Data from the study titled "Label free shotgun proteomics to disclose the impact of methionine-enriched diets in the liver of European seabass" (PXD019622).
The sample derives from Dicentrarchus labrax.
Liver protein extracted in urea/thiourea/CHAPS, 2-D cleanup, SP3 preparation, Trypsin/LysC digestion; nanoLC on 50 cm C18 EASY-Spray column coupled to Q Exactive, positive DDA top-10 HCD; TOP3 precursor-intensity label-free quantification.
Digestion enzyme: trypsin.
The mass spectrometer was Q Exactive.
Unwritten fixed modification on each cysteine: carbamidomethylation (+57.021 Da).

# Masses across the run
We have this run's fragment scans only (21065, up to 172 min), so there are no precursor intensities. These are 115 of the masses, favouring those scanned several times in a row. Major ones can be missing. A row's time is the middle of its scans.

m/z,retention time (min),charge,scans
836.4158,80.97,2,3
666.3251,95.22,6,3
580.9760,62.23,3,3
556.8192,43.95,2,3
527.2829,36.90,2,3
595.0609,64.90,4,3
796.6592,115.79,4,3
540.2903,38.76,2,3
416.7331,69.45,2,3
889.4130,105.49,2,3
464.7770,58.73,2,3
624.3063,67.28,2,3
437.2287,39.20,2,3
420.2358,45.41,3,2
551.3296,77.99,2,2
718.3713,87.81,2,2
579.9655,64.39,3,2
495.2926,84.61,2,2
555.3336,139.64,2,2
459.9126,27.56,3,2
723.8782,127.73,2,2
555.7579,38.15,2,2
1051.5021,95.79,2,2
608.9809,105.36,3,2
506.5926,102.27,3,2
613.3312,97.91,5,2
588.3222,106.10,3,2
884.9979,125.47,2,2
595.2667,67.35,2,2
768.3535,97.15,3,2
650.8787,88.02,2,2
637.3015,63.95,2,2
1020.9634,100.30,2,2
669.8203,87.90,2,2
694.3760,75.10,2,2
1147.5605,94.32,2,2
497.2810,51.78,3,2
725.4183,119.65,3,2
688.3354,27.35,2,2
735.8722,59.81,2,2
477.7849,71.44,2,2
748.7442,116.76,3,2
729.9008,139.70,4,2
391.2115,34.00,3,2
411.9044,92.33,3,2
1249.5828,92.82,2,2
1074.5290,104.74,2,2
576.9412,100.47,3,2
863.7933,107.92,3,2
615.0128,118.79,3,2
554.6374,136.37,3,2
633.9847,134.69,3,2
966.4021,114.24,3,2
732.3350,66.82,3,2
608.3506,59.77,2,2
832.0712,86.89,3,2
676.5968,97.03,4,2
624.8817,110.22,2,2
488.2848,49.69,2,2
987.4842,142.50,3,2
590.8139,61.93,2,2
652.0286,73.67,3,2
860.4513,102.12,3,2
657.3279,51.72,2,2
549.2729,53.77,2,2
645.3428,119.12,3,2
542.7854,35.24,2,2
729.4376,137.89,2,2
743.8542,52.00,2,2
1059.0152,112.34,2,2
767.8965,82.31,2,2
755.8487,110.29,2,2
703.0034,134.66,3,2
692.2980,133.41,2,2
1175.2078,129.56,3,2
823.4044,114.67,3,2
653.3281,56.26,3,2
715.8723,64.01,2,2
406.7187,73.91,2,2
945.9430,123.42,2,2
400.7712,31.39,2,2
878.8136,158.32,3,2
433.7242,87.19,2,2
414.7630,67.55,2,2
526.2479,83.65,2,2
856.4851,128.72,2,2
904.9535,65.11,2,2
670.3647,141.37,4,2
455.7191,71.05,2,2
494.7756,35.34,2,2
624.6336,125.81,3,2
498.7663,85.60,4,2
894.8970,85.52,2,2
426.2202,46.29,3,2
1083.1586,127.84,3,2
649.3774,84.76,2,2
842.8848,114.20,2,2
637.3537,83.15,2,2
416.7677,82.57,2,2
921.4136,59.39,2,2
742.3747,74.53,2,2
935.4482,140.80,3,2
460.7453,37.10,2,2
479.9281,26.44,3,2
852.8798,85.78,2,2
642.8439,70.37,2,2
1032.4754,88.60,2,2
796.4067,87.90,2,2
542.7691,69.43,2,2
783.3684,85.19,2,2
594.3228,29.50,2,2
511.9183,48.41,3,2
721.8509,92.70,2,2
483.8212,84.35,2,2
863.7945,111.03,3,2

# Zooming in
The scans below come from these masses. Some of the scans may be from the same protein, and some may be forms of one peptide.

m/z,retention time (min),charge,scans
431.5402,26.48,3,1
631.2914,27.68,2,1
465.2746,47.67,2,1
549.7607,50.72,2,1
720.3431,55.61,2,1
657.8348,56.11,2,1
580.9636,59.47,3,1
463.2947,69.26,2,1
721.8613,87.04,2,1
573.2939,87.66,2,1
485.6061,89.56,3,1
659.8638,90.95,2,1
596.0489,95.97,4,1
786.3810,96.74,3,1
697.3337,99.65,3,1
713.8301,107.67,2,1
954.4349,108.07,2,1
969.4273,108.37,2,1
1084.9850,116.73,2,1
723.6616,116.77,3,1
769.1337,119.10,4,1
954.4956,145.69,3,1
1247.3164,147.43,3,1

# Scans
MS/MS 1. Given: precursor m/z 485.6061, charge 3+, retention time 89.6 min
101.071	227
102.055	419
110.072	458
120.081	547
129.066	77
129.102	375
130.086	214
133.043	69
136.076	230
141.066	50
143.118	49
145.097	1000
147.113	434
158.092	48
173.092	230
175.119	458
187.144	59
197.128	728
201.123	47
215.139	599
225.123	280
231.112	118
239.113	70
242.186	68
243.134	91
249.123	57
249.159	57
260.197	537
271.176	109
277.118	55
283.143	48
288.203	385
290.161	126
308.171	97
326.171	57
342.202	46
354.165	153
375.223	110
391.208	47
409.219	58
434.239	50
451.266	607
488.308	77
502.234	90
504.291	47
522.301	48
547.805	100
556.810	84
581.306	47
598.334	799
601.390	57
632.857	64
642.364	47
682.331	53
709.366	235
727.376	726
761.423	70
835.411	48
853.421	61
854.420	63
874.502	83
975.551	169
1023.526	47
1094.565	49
Likeliest peptide: TAGLHTLCLLDIK
Posterior probability: 99%
Protein: diphthine methyl ester synthase (dph5, A0A8P4FZE2)
Peak identities: imm H (110.072); y1-18 (129.102); y1-17 (130.086); imm C(cam) (133.043); a2 (145.097); y1 (147.113); b2 (173.092); y2-18 (242.186); y2 (260.197); int. GLH (308.171); int. LLD (342.202); y3 (375.223); int. GLHT (409.219); y4 (488.308); int. CLLD (502.234); y9-18^2+ (547.805); y9^2+ (556.810); b6 (581.306); y5 (601.390); y11-18^2+ (632.857); y6 (761.423); b8 (854.420); y7 (874.502); y8 (975.551)

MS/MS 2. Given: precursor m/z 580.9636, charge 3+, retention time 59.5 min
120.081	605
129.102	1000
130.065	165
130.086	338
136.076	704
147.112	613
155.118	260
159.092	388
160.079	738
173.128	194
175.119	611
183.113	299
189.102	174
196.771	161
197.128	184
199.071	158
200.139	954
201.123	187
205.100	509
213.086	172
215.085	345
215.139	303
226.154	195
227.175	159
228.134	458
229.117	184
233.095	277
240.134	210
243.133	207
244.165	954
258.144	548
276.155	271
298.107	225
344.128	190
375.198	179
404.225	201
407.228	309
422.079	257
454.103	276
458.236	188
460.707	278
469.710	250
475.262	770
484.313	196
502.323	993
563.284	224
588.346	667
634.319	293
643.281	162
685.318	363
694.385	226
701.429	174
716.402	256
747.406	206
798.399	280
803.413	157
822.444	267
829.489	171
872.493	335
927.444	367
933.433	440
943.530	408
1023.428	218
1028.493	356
Likeliest peptide: QDGNFVHAGNILATQR
Posterior probability: 90%
Protein: Large ribosomal subunit protein bL27m (mrpl27, A0A8C4DS66)
Peak identities: imm F (120.081); y1 (175.119); y3 (404.225); y4-17 (458.236); y4 (475.262); y5 (588.346); b6-18 (643.281); y6 (701.429); y15-17^2+ (798.399); y8 (872.493); y9 (943.530); b10-17 (1023.428)

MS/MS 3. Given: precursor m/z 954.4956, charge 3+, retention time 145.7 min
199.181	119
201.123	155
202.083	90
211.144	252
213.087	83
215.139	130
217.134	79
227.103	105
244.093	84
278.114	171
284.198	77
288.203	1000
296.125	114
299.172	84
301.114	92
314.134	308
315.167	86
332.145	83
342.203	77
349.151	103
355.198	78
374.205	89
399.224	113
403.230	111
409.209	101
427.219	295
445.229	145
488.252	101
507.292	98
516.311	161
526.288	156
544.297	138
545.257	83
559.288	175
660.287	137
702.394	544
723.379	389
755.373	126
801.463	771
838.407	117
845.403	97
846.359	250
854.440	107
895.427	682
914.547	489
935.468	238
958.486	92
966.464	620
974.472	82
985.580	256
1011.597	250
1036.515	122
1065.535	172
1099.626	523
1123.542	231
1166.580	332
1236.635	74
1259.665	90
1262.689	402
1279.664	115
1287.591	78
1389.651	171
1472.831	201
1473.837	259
Likeliest peptide: ETTLVWDKETGEPLYNAIVWLDLR
Posterior probability: 99%
Protein: glycerol kinase (LOC127366199, A0A8C4HTV9)
Peak identities: int. PL (211.144); b2-18 (213.087); int. TL (215.139); int. EP (227.103); int. YN (278.114); int. AIV (284.198); y2 (288.203); int. NAI (299.172); b3-18 (314.134); b3 (332.145); int. LDL (342.203); int. YNA (349.151); int. PLY (374.205); y3 (403.230); b4-18 (427.219); b4 (445.229); int. PLYN (488.252); y4 (516.311); b5-18 (526.288); b5 (544.297); int. PLYNA (559.288); y5 (702.394); y6 (801.463); b7 (845.403); y7 (914.547); b17^2+ (974.472); y8 (985.580); y9 (1099.626); y10 (1262.689); b12 (1389.651); y12 (1472.831); y12 isotope (1473.837)

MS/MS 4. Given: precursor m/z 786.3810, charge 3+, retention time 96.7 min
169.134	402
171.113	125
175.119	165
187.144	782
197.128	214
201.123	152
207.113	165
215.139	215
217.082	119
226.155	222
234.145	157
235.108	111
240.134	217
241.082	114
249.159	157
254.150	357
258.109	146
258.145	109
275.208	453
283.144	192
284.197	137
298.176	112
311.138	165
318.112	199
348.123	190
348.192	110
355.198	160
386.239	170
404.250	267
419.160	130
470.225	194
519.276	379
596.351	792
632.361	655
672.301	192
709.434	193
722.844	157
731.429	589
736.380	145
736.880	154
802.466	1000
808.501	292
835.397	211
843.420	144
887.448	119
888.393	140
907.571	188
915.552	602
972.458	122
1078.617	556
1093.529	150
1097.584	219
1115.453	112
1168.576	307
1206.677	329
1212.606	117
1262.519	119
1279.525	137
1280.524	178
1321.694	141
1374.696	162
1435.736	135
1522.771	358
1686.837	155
Likeliest peptide: GPVTDMAYSNDGAYLAVIDEKK
Posterior probability: 99%
Protein: WD repeat-containing protein 1 (WDR1, E6ZG03)
Peak identities: int. PV-28 (169.134); int. AV (171.113); int. PV (197.128); int. VT (201.123); int. AY-28 (207.113); int. TD (217.082); a3 (226.155); int. AY (235.108); int. EK-18 (240.134); b3 (254.150); int. EK (258.145); y2 (275.208); int. LAV (284.197); int. PVT (298.176); int. DMA (318.112); int. TDM (348.123); int. AYL (348.192); b4 (355.198); y3-18 (386.239); y3 (404.250); int. TDMA (419.160); b5 (470.225); y4 (519.276); y5 (632.361); b7 (672.301); y6 (731.429); y7 (802.466); y15^2+ (843.420); y8 (915.552); y9 (1078.617); y20-17^2+ (1093.529); y11 (1206.677); b13 (1279.525); b13 isotope (1280.524); y12 (1321.694); y13 (1435.736); y14 (1522.771)

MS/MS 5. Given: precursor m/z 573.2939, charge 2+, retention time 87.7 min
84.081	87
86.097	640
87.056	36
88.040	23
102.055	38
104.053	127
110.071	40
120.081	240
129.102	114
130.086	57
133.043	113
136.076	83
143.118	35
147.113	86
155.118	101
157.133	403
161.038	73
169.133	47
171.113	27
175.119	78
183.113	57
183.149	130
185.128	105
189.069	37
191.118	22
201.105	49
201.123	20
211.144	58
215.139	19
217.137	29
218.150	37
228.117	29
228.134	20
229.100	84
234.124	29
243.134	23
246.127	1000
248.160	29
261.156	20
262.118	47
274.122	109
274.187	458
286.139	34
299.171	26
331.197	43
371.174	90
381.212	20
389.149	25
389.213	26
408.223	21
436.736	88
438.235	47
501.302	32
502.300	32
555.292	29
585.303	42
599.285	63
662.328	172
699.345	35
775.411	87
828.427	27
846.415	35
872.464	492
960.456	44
Likeliest peptide: CLPLCIDVR
Posterior probability: 99%
Protein: Peroxisomal 2,4-dienoyl-CoA reductase [(3E)-enoyl-CoA-producing] (decr2, A0A8C4GJ35)
Peak identities: imm L/I (86.097); imm D (88.040); a1 (133.043); y1 (175.119); int. LP-28 (183.149); int. LP (211.144); a2 (246.127); b2 (274.122); y2 (274.187); b3 (371.174); int. CID (389.149); y3 (389.213); y7^2+ (436.736); y4 (502.300); int. PLCID (599.285); y5 (662.328); y6 (775.411); y7 (872.464)

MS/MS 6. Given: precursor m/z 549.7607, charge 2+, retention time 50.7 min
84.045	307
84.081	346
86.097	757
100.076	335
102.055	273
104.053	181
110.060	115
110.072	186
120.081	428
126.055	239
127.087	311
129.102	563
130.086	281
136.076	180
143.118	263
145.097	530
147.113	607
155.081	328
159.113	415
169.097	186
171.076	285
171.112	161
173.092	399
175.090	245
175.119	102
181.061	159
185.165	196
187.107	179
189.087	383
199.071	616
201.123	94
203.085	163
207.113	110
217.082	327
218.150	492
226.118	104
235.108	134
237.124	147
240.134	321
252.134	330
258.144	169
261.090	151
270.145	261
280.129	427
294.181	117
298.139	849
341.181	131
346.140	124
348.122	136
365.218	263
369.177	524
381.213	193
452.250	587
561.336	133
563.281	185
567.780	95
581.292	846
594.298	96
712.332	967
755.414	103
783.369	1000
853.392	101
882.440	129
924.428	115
Likeliest peptide: ESVAMESFAK
Posterior probability: 99%
Protein: T-complex protein 1 subunit beta (cct2, A0A8C4HNT2)
Peak identities: imm E-18 (84.045); imm K-17 (84.081); a1 (102.055); imm M (104.053); imm F (120.081); y1-18 (129.102); y1-17 (130.086); int. VA-28 (143.118); y1 (147.113); int. SV-28 (159.113); int. SV-18 (169.097); int. VA (171.112); int. AM-28 (175.090); int. SV (187.107); a2 (189.087); b2-18 (199.071); y2-17 (201.123); int. AM (203.085); int. SF-28 (207.113); b2 (217.082); y2 (218.150); int. SF (235.108); int. SVA-18 (240.134); int. SVA (258.144); int. ME (261.090); b3-18 (298.139); int. MES (348.122); y3 (365.218); b4-18 (369.177); y4 (452.250); y5-18 (563.281); y5 (581.292); y6 (712.332); y7 (783.369); y8 (882.440)

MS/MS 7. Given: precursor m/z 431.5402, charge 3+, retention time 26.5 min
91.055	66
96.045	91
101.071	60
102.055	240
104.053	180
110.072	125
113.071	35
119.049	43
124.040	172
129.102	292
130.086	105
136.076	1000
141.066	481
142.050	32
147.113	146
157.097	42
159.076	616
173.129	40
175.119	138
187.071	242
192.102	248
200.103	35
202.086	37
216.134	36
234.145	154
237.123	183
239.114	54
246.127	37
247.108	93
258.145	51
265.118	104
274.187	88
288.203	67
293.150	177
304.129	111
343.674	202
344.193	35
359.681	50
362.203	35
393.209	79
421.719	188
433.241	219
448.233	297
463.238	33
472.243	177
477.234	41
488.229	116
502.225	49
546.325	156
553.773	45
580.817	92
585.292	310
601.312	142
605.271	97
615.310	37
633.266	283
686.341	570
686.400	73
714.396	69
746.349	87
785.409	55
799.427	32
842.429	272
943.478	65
Likeliest peptide: GEYTGVTHCLR
Posterior probability: 99%
Protein: Mitochondrial dicarboxylate carrier (slc25a10b, A0A8P4GS38)
Peak identities: imm E (102.055); imm H (110.072); int. GV-28 (129.102); imm Y (136.076); int. GV (157.097); a2 (159.076); y1 (175.119); b2 (187.071); int. YT-28 (237.123); int. TH (239.114); int. YT-18 (247.108); int. TGV (258.145); int. YT (265.118); y2 (288.203); y4^2+ (293.150); y5^2+ (343.674); y6^2+ (393.209); y7^2+ (421.719); y3 (448.233); y8-18^2+ (463.238); y8^2+ (472.243); y9^2+ (553.773); y4 (585.292); y5 (686.341); y6 (785.409); y7 (842.429); y8 (943.478)
Another precursor seems to contribute: MSREEILAQSK/3 at m/z 431.23, with y1 (147.113); y2 (234.145); y3 (362.203); y4 (433.241); y5 (546.325); b5 (633.266); b6 (746.349)

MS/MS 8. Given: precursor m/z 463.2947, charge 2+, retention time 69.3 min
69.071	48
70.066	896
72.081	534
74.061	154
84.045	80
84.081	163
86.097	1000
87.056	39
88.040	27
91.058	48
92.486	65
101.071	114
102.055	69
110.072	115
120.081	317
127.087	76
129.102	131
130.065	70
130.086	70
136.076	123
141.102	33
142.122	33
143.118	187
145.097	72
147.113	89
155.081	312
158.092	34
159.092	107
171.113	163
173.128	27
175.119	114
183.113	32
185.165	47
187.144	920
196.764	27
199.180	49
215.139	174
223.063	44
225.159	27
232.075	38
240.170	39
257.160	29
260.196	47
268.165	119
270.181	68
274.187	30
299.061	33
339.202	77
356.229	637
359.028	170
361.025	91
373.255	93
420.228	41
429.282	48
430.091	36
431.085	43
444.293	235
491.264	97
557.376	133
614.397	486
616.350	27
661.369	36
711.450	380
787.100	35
Likeliest peptide: TLPGLAVVR
Posterior probability: 99%
Protein: Si:ch211-114c17.1 (si:ch211-114c17.1, A0A8C4ESU1)
Peak identities: imm P (70.066); imm V (72.081); a1 (74.061); imm L/I (86.097); int. PG-28 (127.087); int. GL-28 (143.118); int. PG (155.081); y1-17 (158.092); int. GL (171.113); y1 (175.119); a2 (187.144); b2 (215.139); y2-17 (257.160); int. LPG (268.165); int. AVV (270.181); y2 (274.187); int. PGLA (339.202); y7^2+ (356.229); y3 (373.255); y4 (444.293); y5 (557.376); y6 (614.397); y7 (711.450)

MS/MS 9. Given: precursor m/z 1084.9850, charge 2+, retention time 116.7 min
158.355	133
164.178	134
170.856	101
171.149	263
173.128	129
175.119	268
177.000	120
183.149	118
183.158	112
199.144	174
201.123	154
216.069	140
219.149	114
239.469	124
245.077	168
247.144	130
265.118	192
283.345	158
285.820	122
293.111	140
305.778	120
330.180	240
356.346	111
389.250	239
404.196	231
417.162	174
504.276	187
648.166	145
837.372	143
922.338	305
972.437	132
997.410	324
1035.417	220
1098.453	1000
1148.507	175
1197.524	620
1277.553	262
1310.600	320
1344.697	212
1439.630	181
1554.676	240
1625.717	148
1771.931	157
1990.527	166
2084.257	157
Likeliest peptide: VVTDEADELVTCSMDDTLR
Posterior probability: 99%
Protein: WD repeat-containing protein 1 (WDR1, E6ZG03)
Peak identities: a2 (171.149); int. VT-28 (173.128); y1 (175.119); b2 (199.144); int. VT (201.123); int. DE (245.077); y3 (389.250); int. TDEA (417.162); y4 (504.276); y7 (837.372); y8 (997.410); y9 (1098.453); y10 (1197.524); y11 (1310.600); y13 (1554.676); y14 (1625.717)

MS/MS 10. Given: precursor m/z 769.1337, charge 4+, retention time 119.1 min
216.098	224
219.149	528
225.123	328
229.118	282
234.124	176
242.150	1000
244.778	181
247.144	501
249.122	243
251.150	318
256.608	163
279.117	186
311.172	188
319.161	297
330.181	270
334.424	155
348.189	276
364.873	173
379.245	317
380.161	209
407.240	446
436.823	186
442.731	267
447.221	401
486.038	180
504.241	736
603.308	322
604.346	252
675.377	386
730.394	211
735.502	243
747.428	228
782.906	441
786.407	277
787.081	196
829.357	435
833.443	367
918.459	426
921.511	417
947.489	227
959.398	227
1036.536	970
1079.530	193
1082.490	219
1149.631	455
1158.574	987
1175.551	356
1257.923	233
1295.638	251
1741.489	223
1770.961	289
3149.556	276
Likeliest peptide: VFTLDNLDYEAEVGVIHPGGTTAAVGGADGK
Posterior probability: 90%
Protein: WD repeat-containing protein 1 (WDR1, E6ZG03)
Peak identities: int. GGT (216.098); a2 (219.149); int. AAV (242.150); b2 (247.144); y3 (319.161); b3-18 (330.181); b3 (348.189); int. GVIH (407.240); y5 (447.221); y6 (504.241); y7 (603.308); y18^2+ (782.906); b7-17 (786.407); b8 (918.459); y14 (1158.574); y15 (1295.638)

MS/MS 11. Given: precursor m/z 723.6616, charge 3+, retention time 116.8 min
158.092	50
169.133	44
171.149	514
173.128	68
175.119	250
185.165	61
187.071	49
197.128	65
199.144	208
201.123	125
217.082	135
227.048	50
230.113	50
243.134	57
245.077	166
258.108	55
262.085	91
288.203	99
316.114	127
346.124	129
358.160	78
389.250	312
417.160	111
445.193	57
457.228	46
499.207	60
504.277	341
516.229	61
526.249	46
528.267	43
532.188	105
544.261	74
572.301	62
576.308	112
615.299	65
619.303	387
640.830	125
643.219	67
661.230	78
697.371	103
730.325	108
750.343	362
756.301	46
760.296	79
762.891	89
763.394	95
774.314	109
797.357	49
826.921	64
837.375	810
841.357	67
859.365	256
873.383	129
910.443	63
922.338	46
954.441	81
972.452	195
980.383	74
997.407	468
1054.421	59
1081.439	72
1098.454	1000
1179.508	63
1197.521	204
The same neutral mass as scan 9, in a different charge state and at about the same time. Shared peaks include scan 9's b2, y1, y3, y4, y7, y8, y9 and y10.
Likeliest peptide: VVTDEADELVTCSMDDTLR
Posterior probability: 99%
Protein: WD repeat-containing protein 1 (WDR1, E6ZG03)
Peak identities: y1-17 (158.092); a2 (171.149); int. VT-28 (173.128); y1 (175.119); int. AD (187.071); b2 (199.144); int. VT (201.123); int. TD (217.082); int. EL (243.134); int. DE (245.077); int. TC (262.085); y2 (288.203); int. DEA (316.114); int. TDE (346.124); int. DEL (358.160); y3 (389.250); int. TDEA (417.160); int. VTDE (445.193); int. DELV (457.228); y8^2+ (499.207); y4 (504.277); b5-18 (526.249); b5 (544.261); b6 (615.299); y5 (619.303); b7 (730.325); y6 (750.343); y7 (837.375); b8-18 (841.357); b8 (859.365); b9-18 (954.441); b9 (972.452); y8-17 (980.383); y8 (997.407); y9 (1098.454); y10-18 (1179.508); y10 (1197.521)

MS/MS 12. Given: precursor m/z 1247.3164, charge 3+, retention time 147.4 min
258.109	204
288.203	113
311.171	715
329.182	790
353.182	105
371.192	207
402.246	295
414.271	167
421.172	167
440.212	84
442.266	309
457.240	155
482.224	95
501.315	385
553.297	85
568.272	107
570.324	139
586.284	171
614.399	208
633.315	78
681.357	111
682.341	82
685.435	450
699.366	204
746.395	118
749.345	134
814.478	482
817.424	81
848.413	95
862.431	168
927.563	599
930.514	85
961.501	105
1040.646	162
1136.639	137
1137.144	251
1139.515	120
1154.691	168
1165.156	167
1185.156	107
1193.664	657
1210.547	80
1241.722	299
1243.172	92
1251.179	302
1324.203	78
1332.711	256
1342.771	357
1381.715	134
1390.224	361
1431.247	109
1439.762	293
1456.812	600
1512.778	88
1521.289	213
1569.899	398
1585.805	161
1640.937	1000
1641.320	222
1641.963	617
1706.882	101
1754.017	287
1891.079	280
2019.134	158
Likeliest peptide: unassigned

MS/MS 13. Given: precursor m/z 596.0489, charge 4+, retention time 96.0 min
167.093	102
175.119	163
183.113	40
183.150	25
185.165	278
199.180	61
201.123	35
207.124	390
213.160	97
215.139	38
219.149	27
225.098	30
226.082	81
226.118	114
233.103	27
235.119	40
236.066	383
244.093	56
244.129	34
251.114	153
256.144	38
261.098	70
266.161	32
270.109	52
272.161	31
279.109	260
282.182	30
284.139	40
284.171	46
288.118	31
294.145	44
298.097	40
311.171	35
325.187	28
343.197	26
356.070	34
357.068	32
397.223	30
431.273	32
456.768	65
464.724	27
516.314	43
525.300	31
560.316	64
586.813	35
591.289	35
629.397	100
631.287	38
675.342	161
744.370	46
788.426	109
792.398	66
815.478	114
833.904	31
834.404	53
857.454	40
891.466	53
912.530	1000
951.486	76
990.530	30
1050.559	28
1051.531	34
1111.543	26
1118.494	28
Likeliest peptide: unknown

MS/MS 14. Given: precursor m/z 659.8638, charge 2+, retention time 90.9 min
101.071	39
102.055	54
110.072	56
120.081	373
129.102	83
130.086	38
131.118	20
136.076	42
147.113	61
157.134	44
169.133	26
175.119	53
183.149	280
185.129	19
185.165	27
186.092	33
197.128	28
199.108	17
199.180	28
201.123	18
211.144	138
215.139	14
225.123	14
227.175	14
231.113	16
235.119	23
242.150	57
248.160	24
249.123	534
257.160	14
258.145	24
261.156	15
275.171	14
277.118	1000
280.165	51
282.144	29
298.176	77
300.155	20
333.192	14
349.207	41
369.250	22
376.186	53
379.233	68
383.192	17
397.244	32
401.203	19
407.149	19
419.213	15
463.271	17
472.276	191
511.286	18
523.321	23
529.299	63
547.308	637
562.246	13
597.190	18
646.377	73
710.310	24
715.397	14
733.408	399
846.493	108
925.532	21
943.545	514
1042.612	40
Likeliest peptide: FEVPISVPTTTK
Posterior probability: 99%
Protein: Alpha glucosidase 2 (gaa2, A0A8C4NY26)
Peak identities: imm E (102.055); imm F (120.081); y1-18 (129.102); y1-17 (130.086); y1 (147.113); int. VP-28 (169.133); int. PI-28 (183.149); int. VP (197.128); int. PT (199.108); int. IS (201.123); int. PI (211.144); y2 (248.160); a2 (249.123); b2 (277.118); int. PIS-18 (280.165); int. PTT-18 (282.144); int. PIS (298.176); int. PTT (300.155); y3 (349.207); b3 (376.186); int. VPIS (397.244); int. PTTT (401.203); y9-18^2+ (463.271); y9^2+ (472.276); y5-18 (529.299); y5 (547.308); y6 (646.377); y7-18 (715.397); y7 (733.408); y8 (846.493); y9-18 (925.532); y9 (943.545); y10 (1042.612)

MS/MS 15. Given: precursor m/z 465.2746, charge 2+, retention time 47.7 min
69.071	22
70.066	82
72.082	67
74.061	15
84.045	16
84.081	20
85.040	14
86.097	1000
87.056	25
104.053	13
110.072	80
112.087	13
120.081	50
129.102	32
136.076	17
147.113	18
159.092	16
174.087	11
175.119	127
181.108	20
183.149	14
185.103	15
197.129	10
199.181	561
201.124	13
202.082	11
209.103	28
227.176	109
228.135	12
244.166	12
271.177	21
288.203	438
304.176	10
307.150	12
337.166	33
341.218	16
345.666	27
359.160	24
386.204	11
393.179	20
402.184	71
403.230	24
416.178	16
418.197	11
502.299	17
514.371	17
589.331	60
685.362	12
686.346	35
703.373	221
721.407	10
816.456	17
Likeliest peptide: LINSVDIR
Posterior probability: 99%
Protein: WD repeat-containing protein 1 (WDR1, E6ZG03)
Peak identities: imm V (72.082); imm L/I (86.097); imm N (87.056); imm R-17 (112.087); int. NS-28 (174.087); y1 (175.119); a2 (199.181); int. NS (202.082); b2 (227.176); int. IN (228.135); y2-17 (271.177); y2 (288.203); b3 (341.218); y3-17 (386.204); y3 (403.230); int. NSVD (416.178); y4 (502.299); y5 (589.331); y6-18 (685.362); y6-17 (686.346); y6 (703.373); y7 (816.456)

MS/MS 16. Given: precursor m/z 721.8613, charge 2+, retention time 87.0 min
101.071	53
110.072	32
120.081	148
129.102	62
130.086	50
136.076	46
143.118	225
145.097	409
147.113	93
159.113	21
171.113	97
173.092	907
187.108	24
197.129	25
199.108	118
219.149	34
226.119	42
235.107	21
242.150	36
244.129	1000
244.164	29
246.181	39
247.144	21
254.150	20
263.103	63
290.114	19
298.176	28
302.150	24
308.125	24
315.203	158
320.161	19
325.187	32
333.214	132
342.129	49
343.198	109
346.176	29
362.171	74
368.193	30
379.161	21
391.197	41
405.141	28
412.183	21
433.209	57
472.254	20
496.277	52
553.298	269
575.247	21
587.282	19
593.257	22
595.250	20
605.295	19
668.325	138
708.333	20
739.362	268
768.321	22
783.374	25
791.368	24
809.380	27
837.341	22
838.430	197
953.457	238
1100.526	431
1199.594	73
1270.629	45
Likeliest peptide: TAAVFDVADGYSVK
Posterior probability: 99%
Protein: WD repeat-containing protein 1 (WDR1, E6ZG03)
Peak identities: imm F (120.081); y1-18 (129.102); y1-17 (130.086); imm Y (136.076); int. AV-28 (143.118); a2 (145.097); y1 (147.113); int. SV-28 (159.113); int. AV (171.113); b2 (173.092); int. SV (187.108); int. VF-28 (219.149); b3-18 (226.119); int. FD-28 (235.107); int. AAV (242.150); b3 (244.129); y2 (246.181); int. VF (247.144); int. FD (263.103); int. GYS-18 (290.114); int. GYS (308.125); y3-18 (315.203); b4-18 (325.187); y3 (333.214); b4 (343.198); int. VFD (362.171); int. AVFD (433.209); b5-18 (472.254); y4 (496.277); y5 (553.298); b6-18 (587.282); b6 (605.295); y6 (668.325); y7 (739.362); y8 (838.430); y9 (953.457); y10 (1100.526); y11 (1199.594); y12 (1270.629)

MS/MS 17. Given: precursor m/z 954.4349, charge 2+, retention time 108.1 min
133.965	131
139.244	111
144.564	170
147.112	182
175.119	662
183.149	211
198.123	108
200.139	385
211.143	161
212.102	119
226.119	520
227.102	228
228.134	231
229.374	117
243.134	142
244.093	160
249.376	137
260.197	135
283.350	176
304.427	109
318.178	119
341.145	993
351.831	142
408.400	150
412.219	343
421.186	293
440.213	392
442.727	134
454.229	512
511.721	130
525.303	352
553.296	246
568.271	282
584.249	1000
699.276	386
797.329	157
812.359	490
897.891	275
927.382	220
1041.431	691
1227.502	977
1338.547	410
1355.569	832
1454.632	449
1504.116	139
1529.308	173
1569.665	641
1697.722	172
Likeliest peptide: IPQDVQWNDIDYMDR
Posterior probability: 99%
Protein: Alpha glucosidase 2 (gaa2, A0A8C4NY26)
Peak identities: y1 (175.119); a2 (183.149); int. PQ-28 (198.123); int. VQ-28 (200.139); b2 (211.143); int. PQ (226.119); int. VQ (228.134); int. QD (244.093); int. PQD (341.145); y3 (421.186); int. PQDV (440.213); b4 (454.229); a5 (525.303); b5 (553.296); int. PQDVQ (568.271); y4 (584.249); y5 (699.276); y6 (812.359); y14^2+ (897.891); y7 (927.382); y8 (1041.431); y9 (1227.502); y10-17 (1338.547); y10 (1355.569); y11 (1454.632); y12 (1569.665); y13 (1697.722)

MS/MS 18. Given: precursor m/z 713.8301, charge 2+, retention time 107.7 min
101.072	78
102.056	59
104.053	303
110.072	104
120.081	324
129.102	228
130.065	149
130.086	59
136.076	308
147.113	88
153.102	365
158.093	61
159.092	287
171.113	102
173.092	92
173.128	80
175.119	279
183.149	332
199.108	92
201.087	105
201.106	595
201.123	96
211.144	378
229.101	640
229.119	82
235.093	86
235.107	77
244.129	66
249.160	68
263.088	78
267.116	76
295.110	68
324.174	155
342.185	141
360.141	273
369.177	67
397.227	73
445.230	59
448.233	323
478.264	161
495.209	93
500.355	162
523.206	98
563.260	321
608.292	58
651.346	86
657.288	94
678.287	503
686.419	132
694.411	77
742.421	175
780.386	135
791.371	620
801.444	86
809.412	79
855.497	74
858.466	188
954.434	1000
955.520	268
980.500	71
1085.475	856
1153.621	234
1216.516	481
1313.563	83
Likeliest peptide: LPMMYIDDCLR
Posterior probability: 99%
Protein: L-threonine 3-dehydrogenase, mitochondrial (tdh, A0A8P4K1G0)
Peak identities: imm M (104.053); imm Y (136.076); y1-17 (158.093); y1 (175.119); a2 (183.149); int. PM-28 (201.106); int. ID-28 (201.123); b2 (211.144); int. PM (229.101); int. ID (229.119); int. MM-28 (235.093); int. MM (263.088); int. MY-28 (267.116); int. MY (295.110); b3-18 (324.174); b3 (342.185); int. PMM (360.141); y3 (448.233); int. PMMY (523.206); y4 (563.260); y10^2+ (657.288); y5 (678.287); y6 (791.371); y7 (954.434); y8 (1085.475); y9 (1216.516); y10 (1313.563)

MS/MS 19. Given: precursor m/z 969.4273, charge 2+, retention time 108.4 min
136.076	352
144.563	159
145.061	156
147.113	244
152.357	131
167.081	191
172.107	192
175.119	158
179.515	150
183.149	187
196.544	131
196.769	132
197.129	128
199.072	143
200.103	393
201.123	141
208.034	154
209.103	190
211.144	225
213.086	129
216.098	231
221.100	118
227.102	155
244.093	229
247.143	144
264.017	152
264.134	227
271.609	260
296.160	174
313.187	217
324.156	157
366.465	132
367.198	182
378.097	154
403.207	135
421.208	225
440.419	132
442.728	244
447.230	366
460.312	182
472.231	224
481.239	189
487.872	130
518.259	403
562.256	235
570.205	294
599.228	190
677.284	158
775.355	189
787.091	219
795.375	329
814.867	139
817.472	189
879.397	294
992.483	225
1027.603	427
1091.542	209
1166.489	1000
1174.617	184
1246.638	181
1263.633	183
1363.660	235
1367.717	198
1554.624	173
Likeliest peptide: QAIADSWPMNFDDSNAR
Posterior probability: 99%
Protein: L-threonine 3-dehydrogenase, mitochondrial (tdh, A0A8P4K1G0)
Peak identities: a2 (172.107); y1 (175.119); b2 (200.103); b3-17 (296.160); b3 (313.187); b4-17 (367.198); y4 (447.230); b5-18 (481.239); y5 (562.256); y6 (677.284); y10 (1166.489); y13 (1554.624)

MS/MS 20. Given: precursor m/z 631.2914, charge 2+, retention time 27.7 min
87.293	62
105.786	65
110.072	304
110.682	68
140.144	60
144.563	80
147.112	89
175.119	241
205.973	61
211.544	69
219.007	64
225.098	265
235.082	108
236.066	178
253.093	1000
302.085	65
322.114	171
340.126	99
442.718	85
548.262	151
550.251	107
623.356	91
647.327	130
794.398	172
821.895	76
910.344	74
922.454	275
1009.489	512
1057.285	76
Likeliest peptide: DHSQFVNCVR
Posterior probability: 99%
Protein: WD repeat-containing protein 1 (WDR1, E6ZG03)
Peak identities: imm H (110.072); y1 (175.119); a2 (225.098); b2-18 (235.082); b2 (253.093); b3-18 (322.114); b3 (340.126); y4 (548.262); y5 (647.327); y6 (794.398); y7 (922.454); y8 (1009.489)

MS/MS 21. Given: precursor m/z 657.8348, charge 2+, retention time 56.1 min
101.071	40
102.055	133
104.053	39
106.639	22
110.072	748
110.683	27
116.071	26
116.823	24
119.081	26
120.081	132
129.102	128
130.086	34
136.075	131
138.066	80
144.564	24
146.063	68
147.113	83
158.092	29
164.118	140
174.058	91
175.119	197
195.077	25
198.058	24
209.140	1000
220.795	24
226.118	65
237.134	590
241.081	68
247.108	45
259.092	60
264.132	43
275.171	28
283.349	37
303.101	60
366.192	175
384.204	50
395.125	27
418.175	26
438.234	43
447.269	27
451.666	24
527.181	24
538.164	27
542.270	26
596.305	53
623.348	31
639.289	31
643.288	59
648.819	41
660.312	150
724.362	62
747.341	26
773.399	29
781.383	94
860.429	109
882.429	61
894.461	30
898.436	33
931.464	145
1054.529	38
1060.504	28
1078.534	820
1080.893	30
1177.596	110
Likeliest peptide: HVFASLPQMER
Posterior probability: 99%
Protein: WD repeat-containing protein 1 (WDR1, E6ZG03)
Peak identities: imm Q (101.071); imm E (102.055); imm M (104.053); imm H (110.072); imm F (120.081); y1-17 (158.092); y1 (175.119); a2 (209.140); int. PQ (226.118); b2 (237.134); b3-18 (366.192); b3 (384.204); y3-17 (418.175); b5 (542.270); y5-17 (643.288); y5 (660.312); y6 (773.399); y7 (860.429); y8 (931.464); y9 (1078.534); y10 (1177.596)

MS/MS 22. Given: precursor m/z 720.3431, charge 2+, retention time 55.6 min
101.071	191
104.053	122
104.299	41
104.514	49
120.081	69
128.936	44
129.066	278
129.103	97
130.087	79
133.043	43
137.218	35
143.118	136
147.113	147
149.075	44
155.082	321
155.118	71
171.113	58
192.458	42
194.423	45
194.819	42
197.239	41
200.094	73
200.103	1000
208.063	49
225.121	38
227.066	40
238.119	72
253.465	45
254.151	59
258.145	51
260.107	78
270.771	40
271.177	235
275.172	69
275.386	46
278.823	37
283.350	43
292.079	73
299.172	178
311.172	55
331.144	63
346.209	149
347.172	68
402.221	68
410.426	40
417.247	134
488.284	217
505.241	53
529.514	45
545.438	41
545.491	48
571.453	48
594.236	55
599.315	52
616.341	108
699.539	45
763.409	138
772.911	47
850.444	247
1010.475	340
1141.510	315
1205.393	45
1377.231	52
Likeliest peptide: GAAVMCSFQAAAQK
Posterior probability: 99%
Protein: Methionine--tRNA ligase, cytoplasmic (mars1, A0A8C4E8Q1)
Peak identities: a2 (101.071); imm M (104.053); imm F (120.081); b2 (129.066); y1-18 (129.103); y1-17 (130.087); imm C(cam) (133.043); int. AV-28 (143.118); y1 (147.113); int. AV (171.113); b3 (200.103); y2-17 (258.145); a4 (271.177); y2 (275.172); int. MC (292.079); b4 (299.172); y3 (346.209); int. FQA (347.172); y4 (417.247); y5 (488.284); y6-17 (599.315); y6 (616.341); y7 (763.409); y8 (850.444); y9 (1010.475); y10 (1141.510)

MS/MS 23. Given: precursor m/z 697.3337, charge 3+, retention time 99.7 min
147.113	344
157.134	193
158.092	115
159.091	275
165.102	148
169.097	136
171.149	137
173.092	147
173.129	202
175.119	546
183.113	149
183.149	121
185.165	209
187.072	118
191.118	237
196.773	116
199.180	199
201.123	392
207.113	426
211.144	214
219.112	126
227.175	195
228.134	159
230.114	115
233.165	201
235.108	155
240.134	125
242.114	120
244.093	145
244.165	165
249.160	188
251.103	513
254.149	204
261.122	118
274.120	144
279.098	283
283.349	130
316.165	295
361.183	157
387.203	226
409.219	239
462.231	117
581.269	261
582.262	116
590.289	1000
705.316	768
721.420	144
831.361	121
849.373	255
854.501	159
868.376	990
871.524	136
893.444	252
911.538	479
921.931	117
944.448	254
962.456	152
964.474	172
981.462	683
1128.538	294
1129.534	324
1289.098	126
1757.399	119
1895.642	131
Likeliest peptide: FATASADGQIFIYDGATGER
Posterior probability: 99%
Protein: WD repeat-containing protein 1 (WDR1, E6ZG03)
Peak identities: y1-17 (158.092); y1 (175.119); a2 (191.118); b2 (219.112); int. ASA (230.114); int. ADG (244.093); y3 (361.183); y4 (462.231); y6 (590.289); y7 (705.316); b9-18 (831.361); b9 (849.373); y8 (868.376); b10-18 (944.448); b10 (962.456); y9 (981.462); y10 (1128.538); y10 isotope (1129.534)

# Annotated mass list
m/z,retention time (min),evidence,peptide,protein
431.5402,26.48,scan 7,GEYTGVTHCLR,slc25a10b
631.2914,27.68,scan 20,DHSQFVNCVR,WDR1
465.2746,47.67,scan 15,LINSVDIR,WDR1
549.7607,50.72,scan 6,ESVAMESFAK,cct2
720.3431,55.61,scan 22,GAAVMCSFQAAAQK,mars1
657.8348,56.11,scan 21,HVFASLPQMER,WDR1
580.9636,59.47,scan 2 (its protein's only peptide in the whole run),QDGNFVHAGNILATQR,mrpl27 (rests on one peptide)
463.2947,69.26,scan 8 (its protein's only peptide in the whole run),TLPGLAVVR,si:ch211-114c17.1 (rests on one peptide)
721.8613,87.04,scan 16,TAAVFDVADGYSVK,WDR1
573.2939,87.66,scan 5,CLPLCIDVR,decr2
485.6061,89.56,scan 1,TAGLHTLCLLDIK,dph5
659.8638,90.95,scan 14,FEVPISVPTTTK,gaa2
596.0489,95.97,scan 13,unknown,-
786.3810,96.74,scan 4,GPVTDMAYSNDGAYLAVIDEKK,WDR1
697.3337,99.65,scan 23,FATASADGQIFIYDGATGER,WDR1
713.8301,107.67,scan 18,LPMMYIDDCLR,tdh
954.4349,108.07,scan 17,IPQDVQWNDIDYMDR,gaa2
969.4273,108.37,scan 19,QAIADSWPMNFDDSNAR,tdh
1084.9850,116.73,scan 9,VVTDEADELVTCSMDDTLR,WDR1
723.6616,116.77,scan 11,VVTDEADELVTCSMDDTLR,WDR1
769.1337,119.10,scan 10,VFTLDNLDYEAEVGVIHPGGTTAAVGGADGK,WDR1
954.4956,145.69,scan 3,ETTLVWDKETGEPLYNAIVWLDLR,glycerol kinase (A0A8C4HTV9)
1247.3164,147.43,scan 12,unknown,-

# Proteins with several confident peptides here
- Scans 4, 9, 10, 11, 15, 16, 20, 21 and 23: 8 peptides of WD repeat-containing protein 1 (WDR1, E6ZG03). These scans cover residues 7-17, 148-155, 187-196, 204-223, 377-395, 444-474 and 496-531 of its 612 residues.
- Scans 14 and 17: 2 peptides of Alpha glucosidase 2 (gaa2, A0A8C4NY26). These scans cover residues 226-237 and 431-445 of its 970 residues.
- Scans 18 and 19: 2 peptides of L-threonine 3-dehydrogenase, mitochondrial (tdh, A0A8P4K1G0). These scans cover residues 264-274 and 326-342 of its 377 residues.